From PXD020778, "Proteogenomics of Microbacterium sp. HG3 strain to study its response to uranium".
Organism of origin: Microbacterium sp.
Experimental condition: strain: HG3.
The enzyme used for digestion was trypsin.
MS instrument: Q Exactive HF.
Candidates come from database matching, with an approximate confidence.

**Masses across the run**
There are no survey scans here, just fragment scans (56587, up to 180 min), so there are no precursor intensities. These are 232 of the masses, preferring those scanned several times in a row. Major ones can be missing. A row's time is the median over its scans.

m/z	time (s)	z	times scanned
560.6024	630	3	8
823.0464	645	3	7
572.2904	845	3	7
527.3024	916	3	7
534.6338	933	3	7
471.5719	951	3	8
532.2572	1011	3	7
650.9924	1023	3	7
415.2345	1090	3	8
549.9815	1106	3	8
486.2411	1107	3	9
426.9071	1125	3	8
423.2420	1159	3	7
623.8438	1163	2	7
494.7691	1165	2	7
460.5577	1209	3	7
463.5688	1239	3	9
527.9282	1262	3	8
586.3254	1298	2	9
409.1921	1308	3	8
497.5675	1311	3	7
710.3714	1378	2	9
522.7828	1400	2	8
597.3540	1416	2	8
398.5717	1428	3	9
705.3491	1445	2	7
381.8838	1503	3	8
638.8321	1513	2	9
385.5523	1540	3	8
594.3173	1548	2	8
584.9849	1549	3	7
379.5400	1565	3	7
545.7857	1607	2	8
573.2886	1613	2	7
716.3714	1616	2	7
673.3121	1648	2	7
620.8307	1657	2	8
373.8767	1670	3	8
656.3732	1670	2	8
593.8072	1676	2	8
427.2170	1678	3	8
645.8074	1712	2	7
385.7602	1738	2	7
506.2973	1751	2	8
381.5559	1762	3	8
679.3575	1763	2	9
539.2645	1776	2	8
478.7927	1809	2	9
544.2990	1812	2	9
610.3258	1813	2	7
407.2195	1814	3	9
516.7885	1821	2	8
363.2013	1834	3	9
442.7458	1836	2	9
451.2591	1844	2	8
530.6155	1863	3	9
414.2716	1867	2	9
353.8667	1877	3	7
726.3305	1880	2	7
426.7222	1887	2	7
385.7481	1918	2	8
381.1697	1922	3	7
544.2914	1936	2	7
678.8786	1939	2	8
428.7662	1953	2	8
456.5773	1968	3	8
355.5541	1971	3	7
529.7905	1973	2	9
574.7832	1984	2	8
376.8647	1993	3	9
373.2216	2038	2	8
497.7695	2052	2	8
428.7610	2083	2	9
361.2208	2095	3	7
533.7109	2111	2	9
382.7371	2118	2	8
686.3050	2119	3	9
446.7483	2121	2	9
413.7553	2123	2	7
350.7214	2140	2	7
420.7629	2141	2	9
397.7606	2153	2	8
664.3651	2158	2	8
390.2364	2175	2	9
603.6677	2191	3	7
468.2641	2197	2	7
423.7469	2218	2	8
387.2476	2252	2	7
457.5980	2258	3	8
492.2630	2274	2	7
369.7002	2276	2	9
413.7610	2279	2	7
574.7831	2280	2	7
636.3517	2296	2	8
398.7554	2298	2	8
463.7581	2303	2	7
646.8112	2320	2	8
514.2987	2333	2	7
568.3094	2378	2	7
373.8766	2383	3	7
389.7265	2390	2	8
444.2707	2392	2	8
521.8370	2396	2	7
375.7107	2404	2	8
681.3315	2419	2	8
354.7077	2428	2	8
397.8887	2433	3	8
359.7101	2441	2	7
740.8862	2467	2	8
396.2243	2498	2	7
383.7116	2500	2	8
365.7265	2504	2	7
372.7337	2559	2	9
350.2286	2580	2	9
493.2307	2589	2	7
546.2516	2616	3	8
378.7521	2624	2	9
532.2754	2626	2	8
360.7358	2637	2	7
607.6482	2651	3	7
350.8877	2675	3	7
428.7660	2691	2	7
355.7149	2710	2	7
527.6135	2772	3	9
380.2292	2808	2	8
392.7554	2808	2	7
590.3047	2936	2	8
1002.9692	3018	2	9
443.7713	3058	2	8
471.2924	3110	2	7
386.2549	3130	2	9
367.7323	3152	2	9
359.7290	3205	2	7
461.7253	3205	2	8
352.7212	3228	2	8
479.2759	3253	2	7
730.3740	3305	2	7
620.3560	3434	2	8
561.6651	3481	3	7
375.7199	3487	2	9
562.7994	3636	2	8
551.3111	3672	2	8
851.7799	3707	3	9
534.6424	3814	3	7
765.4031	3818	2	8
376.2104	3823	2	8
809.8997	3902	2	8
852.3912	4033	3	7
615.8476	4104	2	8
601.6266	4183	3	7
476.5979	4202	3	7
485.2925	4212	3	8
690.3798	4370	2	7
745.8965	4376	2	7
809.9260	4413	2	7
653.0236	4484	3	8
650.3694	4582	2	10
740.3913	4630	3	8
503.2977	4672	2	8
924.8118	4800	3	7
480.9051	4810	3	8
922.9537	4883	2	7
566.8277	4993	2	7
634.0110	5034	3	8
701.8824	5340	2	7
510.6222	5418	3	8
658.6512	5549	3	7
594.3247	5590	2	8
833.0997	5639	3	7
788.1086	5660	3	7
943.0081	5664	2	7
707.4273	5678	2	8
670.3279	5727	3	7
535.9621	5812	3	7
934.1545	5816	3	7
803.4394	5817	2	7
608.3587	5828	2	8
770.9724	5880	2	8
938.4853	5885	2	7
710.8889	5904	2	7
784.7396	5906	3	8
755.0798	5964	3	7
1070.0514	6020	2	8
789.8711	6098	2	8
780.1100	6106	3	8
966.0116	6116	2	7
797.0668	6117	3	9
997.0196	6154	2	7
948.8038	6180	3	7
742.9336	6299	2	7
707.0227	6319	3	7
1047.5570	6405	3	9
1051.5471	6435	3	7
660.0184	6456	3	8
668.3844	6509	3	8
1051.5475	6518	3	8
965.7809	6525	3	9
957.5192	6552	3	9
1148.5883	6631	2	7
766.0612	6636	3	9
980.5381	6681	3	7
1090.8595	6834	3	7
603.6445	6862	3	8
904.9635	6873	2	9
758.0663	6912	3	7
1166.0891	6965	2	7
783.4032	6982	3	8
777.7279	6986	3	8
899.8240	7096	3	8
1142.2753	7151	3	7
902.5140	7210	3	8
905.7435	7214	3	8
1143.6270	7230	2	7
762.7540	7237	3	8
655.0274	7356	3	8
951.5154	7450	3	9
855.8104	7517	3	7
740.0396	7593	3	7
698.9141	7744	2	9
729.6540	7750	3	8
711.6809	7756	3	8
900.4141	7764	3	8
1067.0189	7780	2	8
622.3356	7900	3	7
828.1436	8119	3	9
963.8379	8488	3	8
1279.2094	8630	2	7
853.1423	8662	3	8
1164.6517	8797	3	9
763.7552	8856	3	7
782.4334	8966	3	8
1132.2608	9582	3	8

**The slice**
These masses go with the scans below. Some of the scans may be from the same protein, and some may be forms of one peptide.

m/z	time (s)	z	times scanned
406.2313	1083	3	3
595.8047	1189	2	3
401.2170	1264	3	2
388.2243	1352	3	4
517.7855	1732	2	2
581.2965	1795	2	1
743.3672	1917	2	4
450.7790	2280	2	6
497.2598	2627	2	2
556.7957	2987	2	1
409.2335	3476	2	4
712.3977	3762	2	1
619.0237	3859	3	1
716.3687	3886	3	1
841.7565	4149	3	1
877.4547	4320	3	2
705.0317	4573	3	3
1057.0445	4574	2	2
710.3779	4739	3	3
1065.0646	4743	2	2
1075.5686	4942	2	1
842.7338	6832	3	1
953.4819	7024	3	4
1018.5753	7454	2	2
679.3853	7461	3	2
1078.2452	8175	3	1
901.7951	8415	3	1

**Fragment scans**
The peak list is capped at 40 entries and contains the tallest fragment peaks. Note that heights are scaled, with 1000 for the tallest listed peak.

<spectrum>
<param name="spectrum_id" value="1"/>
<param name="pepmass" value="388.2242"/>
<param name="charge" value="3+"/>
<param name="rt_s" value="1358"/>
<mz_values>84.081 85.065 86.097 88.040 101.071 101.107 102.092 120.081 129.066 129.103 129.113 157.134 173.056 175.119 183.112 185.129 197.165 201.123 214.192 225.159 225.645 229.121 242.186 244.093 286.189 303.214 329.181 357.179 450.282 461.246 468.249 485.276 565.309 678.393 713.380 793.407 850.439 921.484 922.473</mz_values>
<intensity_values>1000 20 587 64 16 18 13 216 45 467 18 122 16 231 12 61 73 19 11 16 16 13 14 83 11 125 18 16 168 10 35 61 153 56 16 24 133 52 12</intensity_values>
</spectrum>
Proposed peptides:
1. KLAGDLDFKR - 99%
Fragment annotation:
imm(K-NH3): 84.08
imm(L/I): 86.10
imm(D): 88.04
internal AG-CO: 101.07
a1: 101.11
imm(F): 120.08
internal AG: 129.07
imm(R): 129.11
internal LA-CO: 157.13
internal GD: 173.06
y1: 175.12
internal LA: 185.13
internal DL-CO: 201.12
a2: 214.19
b2-NH3: 225.16
y3++: 225.65
internal DL: 229.12
b2: 242.19
internal AGD: 244.09
y2-NH3: 286.19
y2: 303.21
internal LAGD: 357.18
y3: 450.28
y8++: 461.25
b5-NH3: 468.25
b5: 485.28
y4: 565.31
y5: 678.39
b7: 713.38
y7: 850.44
y8: 921.48

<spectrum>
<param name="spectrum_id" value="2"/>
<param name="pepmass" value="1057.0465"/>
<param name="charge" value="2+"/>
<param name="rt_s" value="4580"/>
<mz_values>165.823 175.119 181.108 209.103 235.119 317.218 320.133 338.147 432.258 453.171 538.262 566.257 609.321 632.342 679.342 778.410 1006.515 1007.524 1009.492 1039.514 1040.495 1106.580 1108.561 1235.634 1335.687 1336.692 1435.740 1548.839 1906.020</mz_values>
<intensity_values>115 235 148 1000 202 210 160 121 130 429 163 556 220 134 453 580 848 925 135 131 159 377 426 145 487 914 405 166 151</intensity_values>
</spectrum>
Proposed peptides:
1. HAEDLLVTEVPSNVYEGLK - 99%
Fragment annotation:
a2: 181.11
b2: 209.10
y3: 317.22
b3-H2O: 320.13
b3: 338.15
b4: 453.17
a5: 538.26
b5: 566.26
y5: 609.32
b6: 679.34
b7: 778.41
y9: 1006.52
y9 iso1: 1007.52
y12: 1335.69

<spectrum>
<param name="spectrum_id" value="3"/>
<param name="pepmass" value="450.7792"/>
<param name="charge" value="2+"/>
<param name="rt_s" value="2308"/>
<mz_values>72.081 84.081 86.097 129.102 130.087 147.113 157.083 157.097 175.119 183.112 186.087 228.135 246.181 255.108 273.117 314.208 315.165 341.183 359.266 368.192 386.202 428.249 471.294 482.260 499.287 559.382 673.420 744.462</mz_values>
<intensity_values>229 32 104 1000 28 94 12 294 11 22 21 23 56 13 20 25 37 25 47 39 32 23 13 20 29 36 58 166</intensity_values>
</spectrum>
Proposed peptides:
1. GVANSLLVK - 99%
Fragment annotation:
imm(V): 72.08
imm(K-NH3): 84.08
imm(L/I): 86.10
a2: 129.10
y1-NH3: 130.09
y1: 147.11
b2: 157.10
internal AN: 186.09
b3: 228.14
y2: 246.18
internal ANS-H2O: 255.11
internal ANS: 273.12
internal SLL: 314.21
internal NSL: 315.17
y3: 359.27
internal ANSL: 386.20
internal NSLL: 428.25
y5: 559.38
y6: 673.42
y7: 744.46

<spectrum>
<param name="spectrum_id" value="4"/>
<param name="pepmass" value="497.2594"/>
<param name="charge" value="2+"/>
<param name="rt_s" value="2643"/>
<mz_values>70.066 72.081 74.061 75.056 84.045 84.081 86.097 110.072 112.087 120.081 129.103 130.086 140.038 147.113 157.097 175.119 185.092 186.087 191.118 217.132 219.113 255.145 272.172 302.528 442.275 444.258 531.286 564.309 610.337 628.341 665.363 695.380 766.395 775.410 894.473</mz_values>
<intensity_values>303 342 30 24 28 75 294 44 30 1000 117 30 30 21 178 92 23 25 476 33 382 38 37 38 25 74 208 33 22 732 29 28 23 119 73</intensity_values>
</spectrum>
Proposed peptides:
1. AFFPSTAPR - 99%
Fragment annotation:
imm(P): 70.07
imm(T): 74.06
imm(R-NH3): 112.09
imm(F): 120.08
internal PS-CO: 157.10
y1: 175.12
internal PS: 185.09
a2: 191.12
b2: 219.11
y2-NH3: 255.15
y2: 272.17
y4: 444.26
y5: 531.29
y6-H2O: 610.34
y6: 628.34
y7: 775.41

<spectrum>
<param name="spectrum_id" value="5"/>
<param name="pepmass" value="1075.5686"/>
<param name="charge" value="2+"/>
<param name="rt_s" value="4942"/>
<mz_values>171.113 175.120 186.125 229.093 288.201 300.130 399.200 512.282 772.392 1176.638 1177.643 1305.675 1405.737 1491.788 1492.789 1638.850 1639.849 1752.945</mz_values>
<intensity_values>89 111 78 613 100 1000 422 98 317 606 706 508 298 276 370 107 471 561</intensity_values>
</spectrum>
Proposed peptides:
1. NNAVLFSVEPVQTTQYIAR - 90%
Fragment annotation:
internal AV: 171.11
y1: 175.12
b2: 229.09
b3: 300.13
b4: 399.20
b5: 512.28
y10: 1176.64
y10 iso1: 1177.64
y11: 1305.68
y13: 1491.79
y13 iso1: 1492.79
y14: 1638.85

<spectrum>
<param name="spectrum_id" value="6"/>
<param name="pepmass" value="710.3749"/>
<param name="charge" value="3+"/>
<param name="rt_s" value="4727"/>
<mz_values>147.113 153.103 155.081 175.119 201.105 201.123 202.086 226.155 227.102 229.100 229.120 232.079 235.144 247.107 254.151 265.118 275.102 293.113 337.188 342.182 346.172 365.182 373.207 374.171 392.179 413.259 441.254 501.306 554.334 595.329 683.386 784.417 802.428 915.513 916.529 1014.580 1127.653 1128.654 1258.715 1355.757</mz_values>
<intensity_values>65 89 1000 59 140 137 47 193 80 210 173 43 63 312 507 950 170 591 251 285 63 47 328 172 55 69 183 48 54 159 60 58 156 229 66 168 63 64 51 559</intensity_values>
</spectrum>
Proposed peptides:
1. EYVEPGVPMLVLETAKPEK - 90%
Fragment annotation:
y1: 147.11
internal PG: 155.08
internal PM-CO: 201.11
internal VE-CO: 201.12
internal KP: 226.16
internal EP: 227.10
internal PM: 229.10
internal VE: 229.12
internal PGV: 254.15
a2: 265.12
b2-H2O: 275.10
b2: 293.11
internal PML: 342.18
y3: 373.21
b3-H2O: 374.17
b3: 392.18
internal VPML: 441.25
y4: 501.31
y5-H2O: 554.33
internal PGVPML: 595.33
y7-H2O: 784.42
y7: 802.43
y8: 915.51
y9: 1014.58
y10: 1127.65
y10 iso1: 1128.65
y11: 1258.72
y12: 1355.76

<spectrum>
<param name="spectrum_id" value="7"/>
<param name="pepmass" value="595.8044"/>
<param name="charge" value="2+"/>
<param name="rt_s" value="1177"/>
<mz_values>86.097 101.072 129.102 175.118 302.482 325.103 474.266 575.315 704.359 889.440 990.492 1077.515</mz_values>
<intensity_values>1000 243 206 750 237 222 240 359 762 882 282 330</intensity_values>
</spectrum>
Proposed peptides:
1. LSTGQETALDR - 99%
Fragment annotation:
imm(L/I): 86.10
imm(Q): 101.07
y1: 175.12
y4: 474.27
y5: 575.32
y6: 704.36
y8: 889.44
y9: 990.49
y10: 1077.52

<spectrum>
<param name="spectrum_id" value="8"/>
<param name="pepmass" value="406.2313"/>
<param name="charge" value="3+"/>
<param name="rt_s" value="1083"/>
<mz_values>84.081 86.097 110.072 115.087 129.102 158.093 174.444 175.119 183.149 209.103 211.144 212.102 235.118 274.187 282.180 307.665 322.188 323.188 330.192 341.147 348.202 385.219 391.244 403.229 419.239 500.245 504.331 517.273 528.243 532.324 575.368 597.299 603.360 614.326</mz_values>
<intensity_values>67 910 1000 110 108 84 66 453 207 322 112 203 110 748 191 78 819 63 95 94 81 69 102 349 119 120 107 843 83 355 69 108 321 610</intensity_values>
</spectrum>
Proposed peptides:
1. LAHPLAPNEVR - 99%
Fragment annotation:
imm(L/I): 86.10
imm(H): 110.07
y1-NH3: 158.09
y1: 175.12
internal PL-CO: 183.15
internal AH: 209.10
internal PL: 211.14
internal PN: 212.10
internal HP: 235.12
y2: 274.19
internal PLA: 282.18
y5++: 307.67
b3: 322.19
internal PNE: 341.15
internal HPL: 348.20
y3-H2O: 385.22
a4: 391.24
y3: 403.23
b4: 419.24
y4-NH3: 500.25
a5: 504.33
y4: 517.27
b5: 532.32
a6: 575.37
y5-NH3: 597.30
b6: 603.36
y5: 614.33

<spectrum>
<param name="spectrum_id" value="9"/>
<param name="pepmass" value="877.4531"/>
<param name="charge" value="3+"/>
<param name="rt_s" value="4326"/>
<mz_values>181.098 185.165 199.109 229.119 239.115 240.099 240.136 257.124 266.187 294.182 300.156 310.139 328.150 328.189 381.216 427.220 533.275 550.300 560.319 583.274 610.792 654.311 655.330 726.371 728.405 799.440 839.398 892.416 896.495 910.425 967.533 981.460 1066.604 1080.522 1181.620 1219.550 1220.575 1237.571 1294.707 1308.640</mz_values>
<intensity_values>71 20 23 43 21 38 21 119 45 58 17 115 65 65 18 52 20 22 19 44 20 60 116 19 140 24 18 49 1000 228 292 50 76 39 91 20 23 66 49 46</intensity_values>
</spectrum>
Proposed peptides:
1. QQPPVSSDAPTEVLDVAPAPAAASVGR - 99%
Fragment annotation:
internal PT-H2O: 181.10
internal PT: 199.11
internal EV: 229.12
b2-H2O: 239.12
b2-NH3: 240.10
internal APA: 240.14
b2: 257.12
internal PPV: 294.18
internal PTE-H2O: 310.14
internal PTE: 328.15
internal VLD: 328.19
internal PPVS: 381.22
internal PTEV: 427.22
b5-NH3: 533.28
b5: 550.30
y6: 560.32
internal PPVSSD: 583.27
internal PTEVLD: 655.33
y8: 728.41
y9: 799.44
b8: 839.40
b9-H2O: 892.42
y10: 896.50
b9: 910.43
y11: 967.53
y12: 1066.60
y13: 1181.62
b12-H2O: 1219.55
b12: 1237.57
y14: 1294.71

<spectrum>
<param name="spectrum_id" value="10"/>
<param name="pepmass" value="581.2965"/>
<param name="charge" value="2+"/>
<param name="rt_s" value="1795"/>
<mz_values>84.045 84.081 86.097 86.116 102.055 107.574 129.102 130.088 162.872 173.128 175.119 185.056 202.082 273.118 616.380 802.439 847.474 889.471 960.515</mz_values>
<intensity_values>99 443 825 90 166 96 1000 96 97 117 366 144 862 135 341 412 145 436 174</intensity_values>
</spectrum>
Proposed peptides:
1. SNASGEGLASLR - 90%
Fragment annotation:
imm(E-H2O): 84.05
imm(L/I): 86.10
imm(E): 102.06
y1: 175.12
b2-NH3: 185.06
b2: 202.08
b3: 273.12
y6: 616.38
y8: 802.44
y9: 889.47
y10: 960.52

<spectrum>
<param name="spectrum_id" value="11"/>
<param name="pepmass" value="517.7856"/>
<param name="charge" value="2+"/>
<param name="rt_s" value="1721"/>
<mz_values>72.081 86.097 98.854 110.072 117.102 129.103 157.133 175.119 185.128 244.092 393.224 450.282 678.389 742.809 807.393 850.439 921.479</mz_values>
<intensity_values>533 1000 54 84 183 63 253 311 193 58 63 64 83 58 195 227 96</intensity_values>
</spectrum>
Compared with scan 1, the neutral mass is about 128.09 Da lighter. The peaks in common include that scan's y1, y3, y5, y7 and y8.
Proposed peptides:
1. LAGDLDFKR - 99%
Fragment annotation:
imm(L/I): 86.10
a2: 157.13
y1: 175.12
b2: 185.13
internal AGD: 244.09
y3: 450.28
y5: 678.39
y7: 850.44
y8: 921.48

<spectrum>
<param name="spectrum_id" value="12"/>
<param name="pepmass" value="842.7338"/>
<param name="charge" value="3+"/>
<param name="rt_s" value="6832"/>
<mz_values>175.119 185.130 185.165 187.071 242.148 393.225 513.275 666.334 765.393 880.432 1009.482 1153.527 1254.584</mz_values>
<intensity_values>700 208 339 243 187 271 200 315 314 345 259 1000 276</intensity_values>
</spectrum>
Proposed peptides:
1. ALGEAAVIDPGMFTGSEDVSWFAR - 90%
Fragment annotation:
y1: 175.12
b2: 185.13
internal GE: 187.07
b3: 242.15
y3: 393.23
b6: 513.28
y5: 666.33
y6: 765.39
y7: 880.43
y8: 1009.48
y10: 1153.53
y11: 1254.58

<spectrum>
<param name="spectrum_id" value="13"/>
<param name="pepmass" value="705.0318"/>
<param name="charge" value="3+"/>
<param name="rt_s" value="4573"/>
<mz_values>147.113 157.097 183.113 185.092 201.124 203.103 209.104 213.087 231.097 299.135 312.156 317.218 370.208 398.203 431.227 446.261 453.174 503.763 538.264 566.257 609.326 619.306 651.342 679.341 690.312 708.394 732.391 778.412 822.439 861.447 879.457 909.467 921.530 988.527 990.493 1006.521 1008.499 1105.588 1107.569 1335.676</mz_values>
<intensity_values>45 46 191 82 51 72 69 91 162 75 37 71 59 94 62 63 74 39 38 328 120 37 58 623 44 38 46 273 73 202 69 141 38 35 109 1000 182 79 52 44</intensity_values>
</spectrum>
Same neutral mass as scan 2, in a different charge state and at about the same time. Recurring here: scan 2's b4, b5, b6, b7, y3, y5, y9 and y12.
Proposed peptides:
1. HAEDLLVTEVPSNVYEGLK - 99%
Fragment annotation:
y1: 147.11
internal PS-CO: 157.10
internal VT-H2O: 183.11
internal PS: 185.09
internal VT: 201.12
internal TE-CO: 203.10
b2: 209.10
internal TE-H2O: 213.09
internal TE: 231.10
internal PSN: 299.14
y3: 317.22
internal VPSN: 398.20
b8-H2O++: 431.23
y4: 446.26
b4: 453.17
y9++: 503.76
a5: 538.26
b5: 566.26
y5: 609.33
a6: 651.34
b6: 679.34
internal PSNVYE: 690.31
y6: 708.39
b7: 778.41
y7: 822.44
b8-H2O: 861.45
b8: 879.46
y8: 909.47
b9-H2O: 990.49
y9: 1006.52
b9: 1008.50
y10: 1105.59
b10: 1107.57
y12: 1335.68

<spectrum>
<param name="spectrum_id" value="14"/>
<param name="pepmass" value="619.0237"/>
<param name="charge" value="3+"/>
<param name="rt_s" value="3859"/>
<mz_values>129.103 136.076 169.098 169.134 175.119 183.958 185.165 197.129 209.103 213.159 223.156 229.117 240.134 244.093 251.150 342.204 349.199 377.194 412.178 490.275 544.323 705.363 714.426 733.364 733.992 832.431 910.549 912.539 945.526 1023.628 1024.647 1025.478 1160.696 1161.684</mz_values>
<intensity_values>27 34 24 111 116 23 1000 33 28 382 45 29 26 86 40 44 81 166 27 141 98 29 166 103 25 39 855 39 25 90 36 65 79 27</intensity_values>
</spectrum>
Proposed peptides:
1. LVENPAAHIPVGLNAAIR - 90%
Fragment annotation:
internal PA: 169.10
internal PV-CO: 169.13
y1: 175.12
a2: 185.17
internal PV: 197.13
internal AH: 209.10
b2: 213.16
internal HI-CO: 223.16
internal VE: 229.12
internal PAA: 240.13
internal EN: 244.09
internal HI: 251.15
b3: 342.20
y7-NH3++: 349.20
internal PAAH: 377.19
internal PAAHI: 490.28
y5: 544.32
y7: 714.43
b8: 832.43
y9: 910.55
b9: 945.53
y10: 1023.63
y11: 1160.70

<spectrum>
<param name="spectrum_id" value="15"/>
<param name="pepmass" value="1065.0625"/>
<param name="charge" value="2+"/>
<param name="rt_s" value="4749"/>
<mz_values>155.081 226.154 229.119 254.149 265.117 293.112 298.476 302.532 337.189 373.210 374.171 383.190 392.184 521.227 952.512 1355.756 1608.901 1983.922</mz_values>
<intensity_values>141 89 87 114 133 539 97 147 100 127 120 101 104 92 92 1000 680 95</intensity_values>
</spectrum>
Same neutral mass as scan 6, at another charge and at about the same time. Recurring here: that scan's b2, b3, y3 and y12.
Proposed peptides:
1. EYVEPGVPMLVLETAKPEK - 90%
Fragment annotation:
internal PG: 155.08
internal KP: 226.15
internal VE: 229.12
internal PGV: 254.15
a2: 265.12
b2: 293.11
y3: 373.21
b3-H2O: 374.17
b3: 392.18
b4: 521.23
y12: 1355.76
y15: 1608.90

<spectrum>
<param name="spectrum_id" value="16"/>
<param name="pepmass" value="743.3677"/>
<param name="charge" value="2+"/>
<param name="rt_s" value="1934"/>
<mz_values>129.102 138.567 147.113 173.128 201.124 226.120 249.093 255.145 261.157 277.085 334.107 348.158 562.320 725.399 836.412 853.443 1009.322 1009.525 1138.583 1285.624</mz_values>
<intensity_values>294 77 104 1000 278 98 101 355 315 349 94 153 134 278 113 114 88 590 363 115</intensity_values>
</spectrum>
Proposed peptides:
1. SIM(+15.99)EGVQYSTINK - 99%
Fragment annotation:
y1-H2O: 129.10
y1: 147.11
a2: 173.13
b2: 201.12
internal M(+15.99)E-CO: 249.09
y2: 261.16
internal M(+15.99)E: 277.09
internal M(+15.99)EG: 334.11
b3: 348.16
y5: 562.32
y7-NH3: 836.41
y7: 853.44
y9: 1009.53
y10: 1138.58
y11: 1285.62

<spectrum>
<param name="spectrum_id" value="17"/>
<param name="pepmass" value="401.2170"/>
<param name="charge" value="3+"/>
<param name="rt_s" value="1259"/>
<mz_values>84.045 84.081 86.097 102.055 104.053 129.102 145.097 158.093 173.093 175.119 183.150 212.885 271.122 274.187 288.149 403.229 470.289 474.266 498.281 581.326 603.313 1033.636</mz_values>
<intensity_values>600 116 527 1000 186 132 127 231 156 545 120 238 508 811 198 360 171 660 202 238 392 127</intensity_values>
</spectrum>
Proposed peptides:
1. MRPLTEAEVR - 99%
Fragment annotation:
imm(E-H2O): 84.05
imm(L/I): 86.10
imm(E): 102.06
imm(M): 104.05
y1-NH3: 158.09
y1: 175.12
b2-NH3: 271.12
y2: 274.19
b2: 288.15
y3: 403.23
a4: 470.29
y4: 474.27
b4: 498.28
b5-H2O: 581.33
y5: 603.31

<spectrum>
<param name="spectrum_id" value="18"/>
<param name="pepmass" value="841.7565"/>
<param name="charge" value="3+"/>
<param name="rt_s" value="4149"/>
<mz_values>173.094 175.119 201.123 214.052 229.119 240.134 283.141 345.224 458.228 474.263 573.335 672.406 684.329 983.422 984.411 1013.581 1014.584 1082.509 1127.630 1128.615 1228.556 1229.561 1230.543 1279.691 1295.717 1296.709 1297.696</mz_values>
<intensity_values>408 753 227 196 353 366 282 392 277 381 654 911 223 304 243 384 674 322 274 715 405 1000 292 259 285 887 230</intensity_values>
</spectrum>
Proposed peptides:
1. ESVMHVDTTVEPANGGNLVVEGLR - 90%
Fragment annotation:
y1: 175.12
internal PAN: 283.14
y3: 345.22
y4: 474.26
y5: 573.34
y6: 672.41
y10: 1013.58
y11: 1127.63
b11: 1228.56
y13: 1295.72

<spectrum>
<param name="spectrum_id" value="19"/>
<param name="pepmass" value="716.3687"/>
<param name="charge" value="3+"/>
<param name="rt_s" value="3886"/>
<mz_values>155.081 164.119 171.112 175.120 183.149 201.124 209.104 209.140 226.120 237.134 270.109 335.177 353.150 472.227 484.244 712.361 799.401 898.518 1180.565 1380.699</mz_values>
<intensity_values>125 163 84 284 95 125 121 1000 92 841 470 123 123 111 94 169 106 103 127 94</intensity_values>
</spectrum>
Proposed peptides: no reliable match

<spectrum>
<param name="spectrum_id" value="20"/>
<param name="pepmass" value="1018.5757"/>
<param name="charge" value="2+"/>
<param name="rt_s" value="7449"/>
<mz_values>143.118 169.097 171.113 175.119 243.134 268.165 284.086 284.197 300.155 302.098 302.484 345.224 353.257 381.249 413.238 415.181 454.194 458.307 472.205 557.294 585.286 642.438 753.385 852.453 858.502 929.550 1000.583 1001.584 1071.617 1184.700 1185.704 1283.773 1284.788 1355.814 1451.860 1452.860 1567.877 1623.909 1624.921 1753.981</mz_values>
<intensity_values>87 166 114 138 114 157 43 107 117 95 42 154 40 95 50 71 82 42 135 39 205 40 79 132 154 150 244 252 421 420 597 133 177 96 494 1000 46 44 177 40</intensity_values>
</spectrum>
Proposed peptides:
1. LGIEGDPAVLAAASEALIGIR - 99%
Fragment annotation:
a2: 143.12
internal PA: 169.10
b2: 171.11
y1: 175.12
internal IE: 243.13
internal PAV: 268.17
internal EGD-H2O: 284.09
b3: 284.20
internal GIE: 300.16
internal EGD: 302.10
y3: 345.22
internal PAVL: 381.25
b4: 413.24
internal IEGD: 415.18
y4: 458.31
a6: 557.29
b6: 585.29
y6: 642.44
b8: 753.39
b9: 852.45
y8: 858.50
y9: 929.55
y10: 1000.58
y10 iso1: 1001.58
y11: 1071.62
y12: 1184.70
y12 iso1: 1185.70
y13: 1283.77
y15: 1451.86
y17: 1623.91

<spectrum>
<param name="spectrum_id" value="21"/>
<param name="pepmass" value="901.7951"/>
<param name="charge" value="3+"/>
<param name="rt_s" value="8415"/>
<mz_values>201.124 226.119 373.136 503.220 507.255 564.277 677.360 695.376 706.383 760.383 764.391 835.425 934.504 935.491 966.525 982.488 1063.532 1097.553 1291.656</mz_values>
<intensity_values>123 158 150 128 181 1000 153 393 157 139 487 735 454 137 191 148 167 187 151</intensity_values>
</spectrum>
Proposed peptides:
1. IAADPQVSALMWGAEDLVASLGGTSSR via the M+1 peak - 90%
Fragment annotation:
internal SL: 201.12
internal PQ: 226.12
internal GAED: 373.14
y5: 507.26
y6: 564.28
y7: 677.36
b7: 695.38
y8: 764.39
y9: 835.43
y10: 934.50
b10: 966.53
y13: 1291.66

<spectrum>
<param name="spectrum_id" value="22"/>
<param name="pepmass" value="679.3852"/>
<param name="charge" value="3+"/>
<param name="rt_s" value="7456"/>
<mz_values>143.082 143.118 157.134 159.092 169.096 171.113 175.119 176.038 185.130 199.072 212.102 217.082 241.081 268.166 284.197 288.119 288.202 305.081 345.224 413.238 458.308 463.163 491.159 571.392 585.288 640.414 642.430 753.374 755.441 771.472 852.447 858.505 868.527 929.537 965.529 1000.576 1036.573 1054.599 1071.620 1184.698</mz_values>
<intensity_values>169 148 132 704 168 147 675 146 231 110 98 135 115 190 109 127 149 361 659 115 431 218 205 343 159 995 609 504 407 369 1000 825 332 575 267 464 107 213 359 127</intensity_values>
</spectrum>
The same neutral mass as scan 20, in a different charge state and at about the same time. The peaks in common include that scan's y3, y4, y6, y8, y9, y10, y11 and y12.
Proposed peptides:
1. LGIEGDPAVLAAASEALIGIR - 99%
Fragment annotation:
internal AA: 143.08
a2: 143.12
internal LA-CO: 157.13
internal PA: 169.10
b2: 171.11
y1: 175.12
internal LA: 185.13
internal SE-H2O: 199.07
internal SE: 217.08
internal PAV: 268.17
b3: 284.20
internal ASE: 288.12
y2: 288.20
y3: 345.22
b4: 413.24
y4: 458.31
y5: 571.39
b6: 585.29
y6: 642.43
b8: 753.37
y7: 771.47
b9: 852.45
y8: 858.51
y9: 929.54
b10: 965.53
y10: 1000.58
b11: 1036.57
y11-NH3: 1054.60
y11: 1071.62
y12: 1184.70

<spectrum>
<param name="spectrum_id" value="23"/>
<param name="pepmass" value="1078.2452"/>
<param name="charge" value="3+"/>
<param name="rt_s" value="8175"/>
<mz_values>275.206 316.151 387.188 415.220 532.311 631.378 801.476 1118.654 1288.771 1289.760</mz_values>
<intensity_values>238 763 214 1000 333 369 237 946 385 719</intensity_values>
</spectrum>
Proposed peptides:
1. VLSDIAGSTLESAEGTWNLGIGFLAVVAADKK - 60%
Fragment annotation:
y2: 275.21
internal LSD: 316.15
internal SDIA: 387.19
b4: 415.22
y5: 532.31
y6: 631.38
y8: 801.48
y11: 1118.65
y13: 1288.77

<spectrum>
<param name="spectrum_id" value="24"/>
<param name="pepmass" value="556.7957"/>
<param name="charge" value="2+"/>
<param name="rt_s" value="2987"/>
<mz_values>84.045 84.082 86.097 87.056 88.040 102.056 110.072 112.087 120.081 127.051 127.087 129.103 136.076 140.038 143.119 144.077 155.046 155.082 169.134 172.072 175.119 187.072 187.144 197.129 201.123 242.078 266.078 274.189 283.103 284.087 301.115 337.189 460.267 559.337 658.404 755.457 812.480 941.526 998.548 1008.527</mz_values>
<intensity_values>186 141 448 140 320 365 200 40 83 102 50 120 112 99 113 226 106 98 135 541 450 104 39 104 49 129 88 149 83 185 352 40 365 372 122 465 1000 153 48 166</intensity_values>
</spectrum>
Proposed peptides:
1. NGEGPVVWVR - 99%
Fragment annotation:
imm(E-H2O): 84.05
a1: 87.06
imm(E): 102.06
imm(R-NH3): 112.09
internal GP-CO: 127.09
a2: 144.08
b2-NH3: 155.05
internal GP: 155.08
internal PV-CO: 169.13
b2: 172.07
y1: 175.12
internal GE: 187.07
internal PV: 197.13
y2: 274.19
b3-H2O: 283.10
b3-NH3: 284.09
b3: 301.12
y3: 460.27
y4: 559.34
y5: 658.40
y6: 755.46
y7: 812.48
y8: 941.53
y9: 998.55

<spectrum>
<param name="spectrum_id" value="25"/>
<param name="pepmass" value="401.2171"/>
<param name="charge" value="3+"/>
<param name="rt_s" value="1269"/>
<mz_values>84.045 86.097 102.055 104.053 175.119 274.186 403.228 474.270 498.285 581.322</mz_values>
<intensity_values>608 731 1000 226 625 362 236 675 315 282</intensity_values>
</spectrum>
Same precursor as scan 17 and at about the same time. Recurring here: that scan's b4, y1, y2, y3 and y4.
Proposed peptides:
1. MRPLTEAEVR - 99%
Fragment annotation:
imm(E-H2O): 84.05
imm(L/I): 86.10
imm(E): 102.06
imm(M): 104.05
y1: 175.12
y2: 274.19
y3: 403.23
y4: 474.27
b4: 498.29
b5-H2O: 581.32

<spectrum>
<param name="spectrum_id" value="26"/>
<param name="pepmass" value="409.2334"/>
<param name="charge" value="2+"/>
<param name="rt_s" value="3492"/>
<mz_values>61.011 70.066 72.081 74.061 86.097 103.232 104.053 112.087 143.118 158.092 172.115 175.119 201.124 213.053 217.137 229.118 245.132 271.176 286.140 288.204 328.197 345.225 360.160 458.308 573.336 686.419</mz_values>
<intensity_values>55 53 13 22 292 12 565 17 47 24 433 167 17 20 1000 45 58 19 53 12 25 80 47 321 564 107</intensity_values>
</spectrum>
Proposed peptides:
1. MIDLGLR - 50%
2. MIDIGIR - 50%
Mass alone cannot separate the I and L versions.
Fragment annotation (first sequence):
imm(L/I): 86.10
imm(M): 104.05
imm(R-NH3): 112.09
y1-NH3: 158.09
y1: 175.12
internal ID-CO: 201.12
a2: 217.14
internal ID: 229.12
b2: 245.13
y2-NH3: 271.18
internal DLG: 286.14
y2: 288.20
y3-NH3: 328.20
y3: 345.23
b3: 360.16
y4: 458.31
y5: 573.34
y6: 686.42

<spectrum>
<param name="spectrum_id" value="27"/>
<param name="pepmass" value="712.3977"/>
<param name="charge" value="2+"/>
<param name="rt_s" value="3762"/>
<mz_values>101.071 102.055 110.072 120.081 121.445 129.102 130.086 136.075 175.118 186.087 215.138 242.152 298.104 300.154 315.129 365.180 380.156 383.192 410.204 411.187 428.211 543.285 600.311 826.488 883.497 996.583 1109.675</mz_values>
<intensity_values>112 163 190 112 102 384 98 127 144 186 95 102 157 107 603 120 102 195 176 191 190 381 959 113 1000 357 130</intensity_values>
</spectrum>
Proposed peptides:
1. QGELIGIIGPNGAGK - 99%
Fragment annotation:
a1: 101.07
imm(E): 102.06
y1-H2O: 129.10
y1-NH3: 130.09
b2: 186.09
b3-NH3: 298.10
internal GEL: 300.15
b3: 315.13
b4-H2O: 410.20
b4-NH3: 411.19
b4: 428.21
y6: 543.29
y7: 600.31
y9: 826.49
y10: 883.50
y11: 996.58
y12: 1109.68

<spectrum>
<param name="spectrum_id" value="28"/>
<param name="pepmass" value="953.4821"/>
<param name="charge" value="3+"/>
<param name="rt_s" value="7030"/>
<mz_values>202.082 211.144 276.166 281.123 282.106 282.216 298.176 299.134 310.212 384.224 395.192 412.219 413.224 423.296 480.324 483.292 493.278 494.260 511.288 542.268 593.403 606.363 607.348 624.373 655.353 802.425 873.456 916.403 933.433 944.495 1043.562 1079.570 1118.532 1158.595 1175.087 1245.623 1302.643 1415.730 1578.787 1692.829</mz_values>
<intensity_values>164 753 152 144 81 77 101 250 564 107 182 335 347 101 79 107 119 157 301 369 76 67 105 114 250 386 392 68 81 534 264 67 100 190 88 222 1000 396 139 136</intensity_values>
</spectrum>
Proposed peptides:
1. NSPLVIGLGEGENYLGSDVAAFIEHTR - 99%
Fragment annotation:
b2: 202.08
internal PL: 211.14
y2: 276.17
b3-H2O: 281.12
b3-NH3: 282.11
internal SPL: 298.18
b3: 299.13
internal PLV: 310.21
a4: 384.22
b4-NH3: 395.19
b4: 412.22
y3: 413.22
internal PLVI: 423.30
a5: 483.29
b5-H2O: 493.28
b5-NH3: 494.26
b5: 511.29
y4: 542.27
internal PLVIGL: 593.40
b6-H2O: 606.36
b6-NH3: 607.35
b6: 624.37
y5: 655.35
y6: 802.43
y7: 873.46
y8: 944.50
y9: 1043.56
y10: 1158.60
y11: 1245.62
y12: 1302.64
y13: 1415.73
y14: 1578.79
y15: 1692.83

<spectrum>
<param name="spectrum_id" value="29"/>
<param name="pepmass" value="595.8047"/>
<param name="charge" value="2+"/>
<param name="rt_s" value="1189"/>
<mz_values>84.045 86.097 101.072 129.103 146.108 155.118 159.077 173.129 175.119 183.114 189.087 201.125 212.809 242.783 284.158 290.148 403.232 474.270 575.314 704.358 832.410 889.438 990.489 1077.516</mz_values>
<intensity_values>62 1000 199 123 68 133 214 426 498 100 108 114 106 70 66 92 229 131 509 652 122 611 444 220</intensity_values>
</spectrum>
The same precursor as scan 7 and at about the same time. The peaks in common include that scan's y1, y4, y5, y6, y8, y9 and y10.
Proposed peptides:
1. LSTGQETALDR - 99%
Fragment annotation:
imm(E-H2O): 84.05
imm(L/I): 86.10
imm(Q): 101.07
internal TG: 159.08
a2: 173.13
y1: 175.12
b2-H2O: 183.11
internal ST: 189.09
b2: 201.13
b3-H2O: 284.16
y2: 290.15
y3: 403.23
y4: 474.27
y5: 575.31
y6: 704.36
y7: 832.41
y8: 889.44
y9: 990.49
y10: 1077.52

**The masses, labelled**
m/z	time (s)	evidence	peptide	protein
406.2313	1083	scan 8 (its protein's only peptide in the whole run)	LAHPLAPNEVR	FBP domain-containing protein (A0AAJ6APN6) (rests on one peptide)
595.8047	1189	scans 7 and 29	LSTGQETALDR	FHA domain-containing protein (A0A4Y4B4H0)
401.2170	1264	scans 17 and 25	MRPLTEAEVR	-
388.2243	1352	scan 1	KLAGDLDFKR	thrC
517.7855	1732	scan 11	LAGDLDFKR	thrC
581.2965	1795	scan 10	SNASGEGLASLR	-
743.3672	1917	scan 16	SIM(+15.99)EGVQYSTINK	-
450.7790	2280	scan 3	GVANSLLVK	eno
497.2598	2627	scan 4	AFFPSTAPR	Proteinase (E5RKI3)
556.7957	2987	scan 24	NGEGPVVWVR	Amidohydrolase (A0AAJ5VC13)
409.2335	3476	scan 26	MIDLGLR (I or L uncertain)	ftsZ
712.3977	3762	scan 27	QGELIGIIGPNGAGK	ABC transporter ATP-binding protein (A0AAD3X1I4)
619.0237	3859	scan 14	LVENPAAHIPVGLNAAIR	-
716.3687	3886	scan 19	unknown	-
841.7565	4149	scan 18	ESVMHVDTTVEPANGGNLVVEGLR	-
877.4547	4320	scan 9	QQPPVSSDAPTEVLDVAPAPAAASVGR	FHA domain-containing protein (A0A4Y4B4H0)
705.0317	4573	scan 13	HAEDLLVTEVPSNVYEGLK	-
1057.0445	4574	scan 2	HAEDLLVTEVPSNVYEGLK	-
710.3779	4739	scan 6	EYVEPGVPMLVLETAKPEK	thrC
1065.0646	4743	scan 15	EYVEPGVPMLVLETAKPEK	thrC
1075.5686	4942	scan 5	NNAVLFSVEPVQTTQYIAR	Proteinase (E5RKI3)
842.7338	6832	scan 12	ALGEAAVIDPGMFTGSEDVSWFAR	Amidohydrolase (A0AAJ5VC13)
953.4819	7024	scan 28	NSPLVIGLGEGENYLGSDVAAFIEHTR	-
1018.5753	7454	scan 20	LGIEGDPAVLAAASEALIGIR	-
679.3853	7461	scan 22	LGIEGDPAVLAAASEALIGIR	-
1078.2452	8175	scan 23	VLSDIAGSTLESAEGTWNLGIGFLAVVAADKK (uncertain)	-
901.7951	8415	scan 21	IAADPQVSALMWGAEDLVASLGGTSSR via the M+1 peak	-

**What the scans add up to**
- Scans 1, 6, 11 and 15: 3 peptides of Threonine synthase (thrC, A0A4Y4B651, Microbacterium maritypicum). These scans cover residues 201-210 and 400-418 of its 467 residues.
- Scans 4 and 5: 2 peptides of Proteinase (E5RKI3, Microbacterium maritypicum). These scans cover residues 154-181 of its 272 residues.
- Scans 7, 9 and 29: 2 peptides of FHA domain-containing protein (MLI01_16200, A0A4Y4B4H0, Microbacterium maritypicum). These scans cover residues 274-300 and 303-313 of its 409 residues.
- Scans 12 and 24: 2 peptides of Amidohydrolase (PWF71_02075, A0AAJ5VC13, Microbacterium maritypicum). These scans cover residues 55-64 and 317-340 of its 404 residues.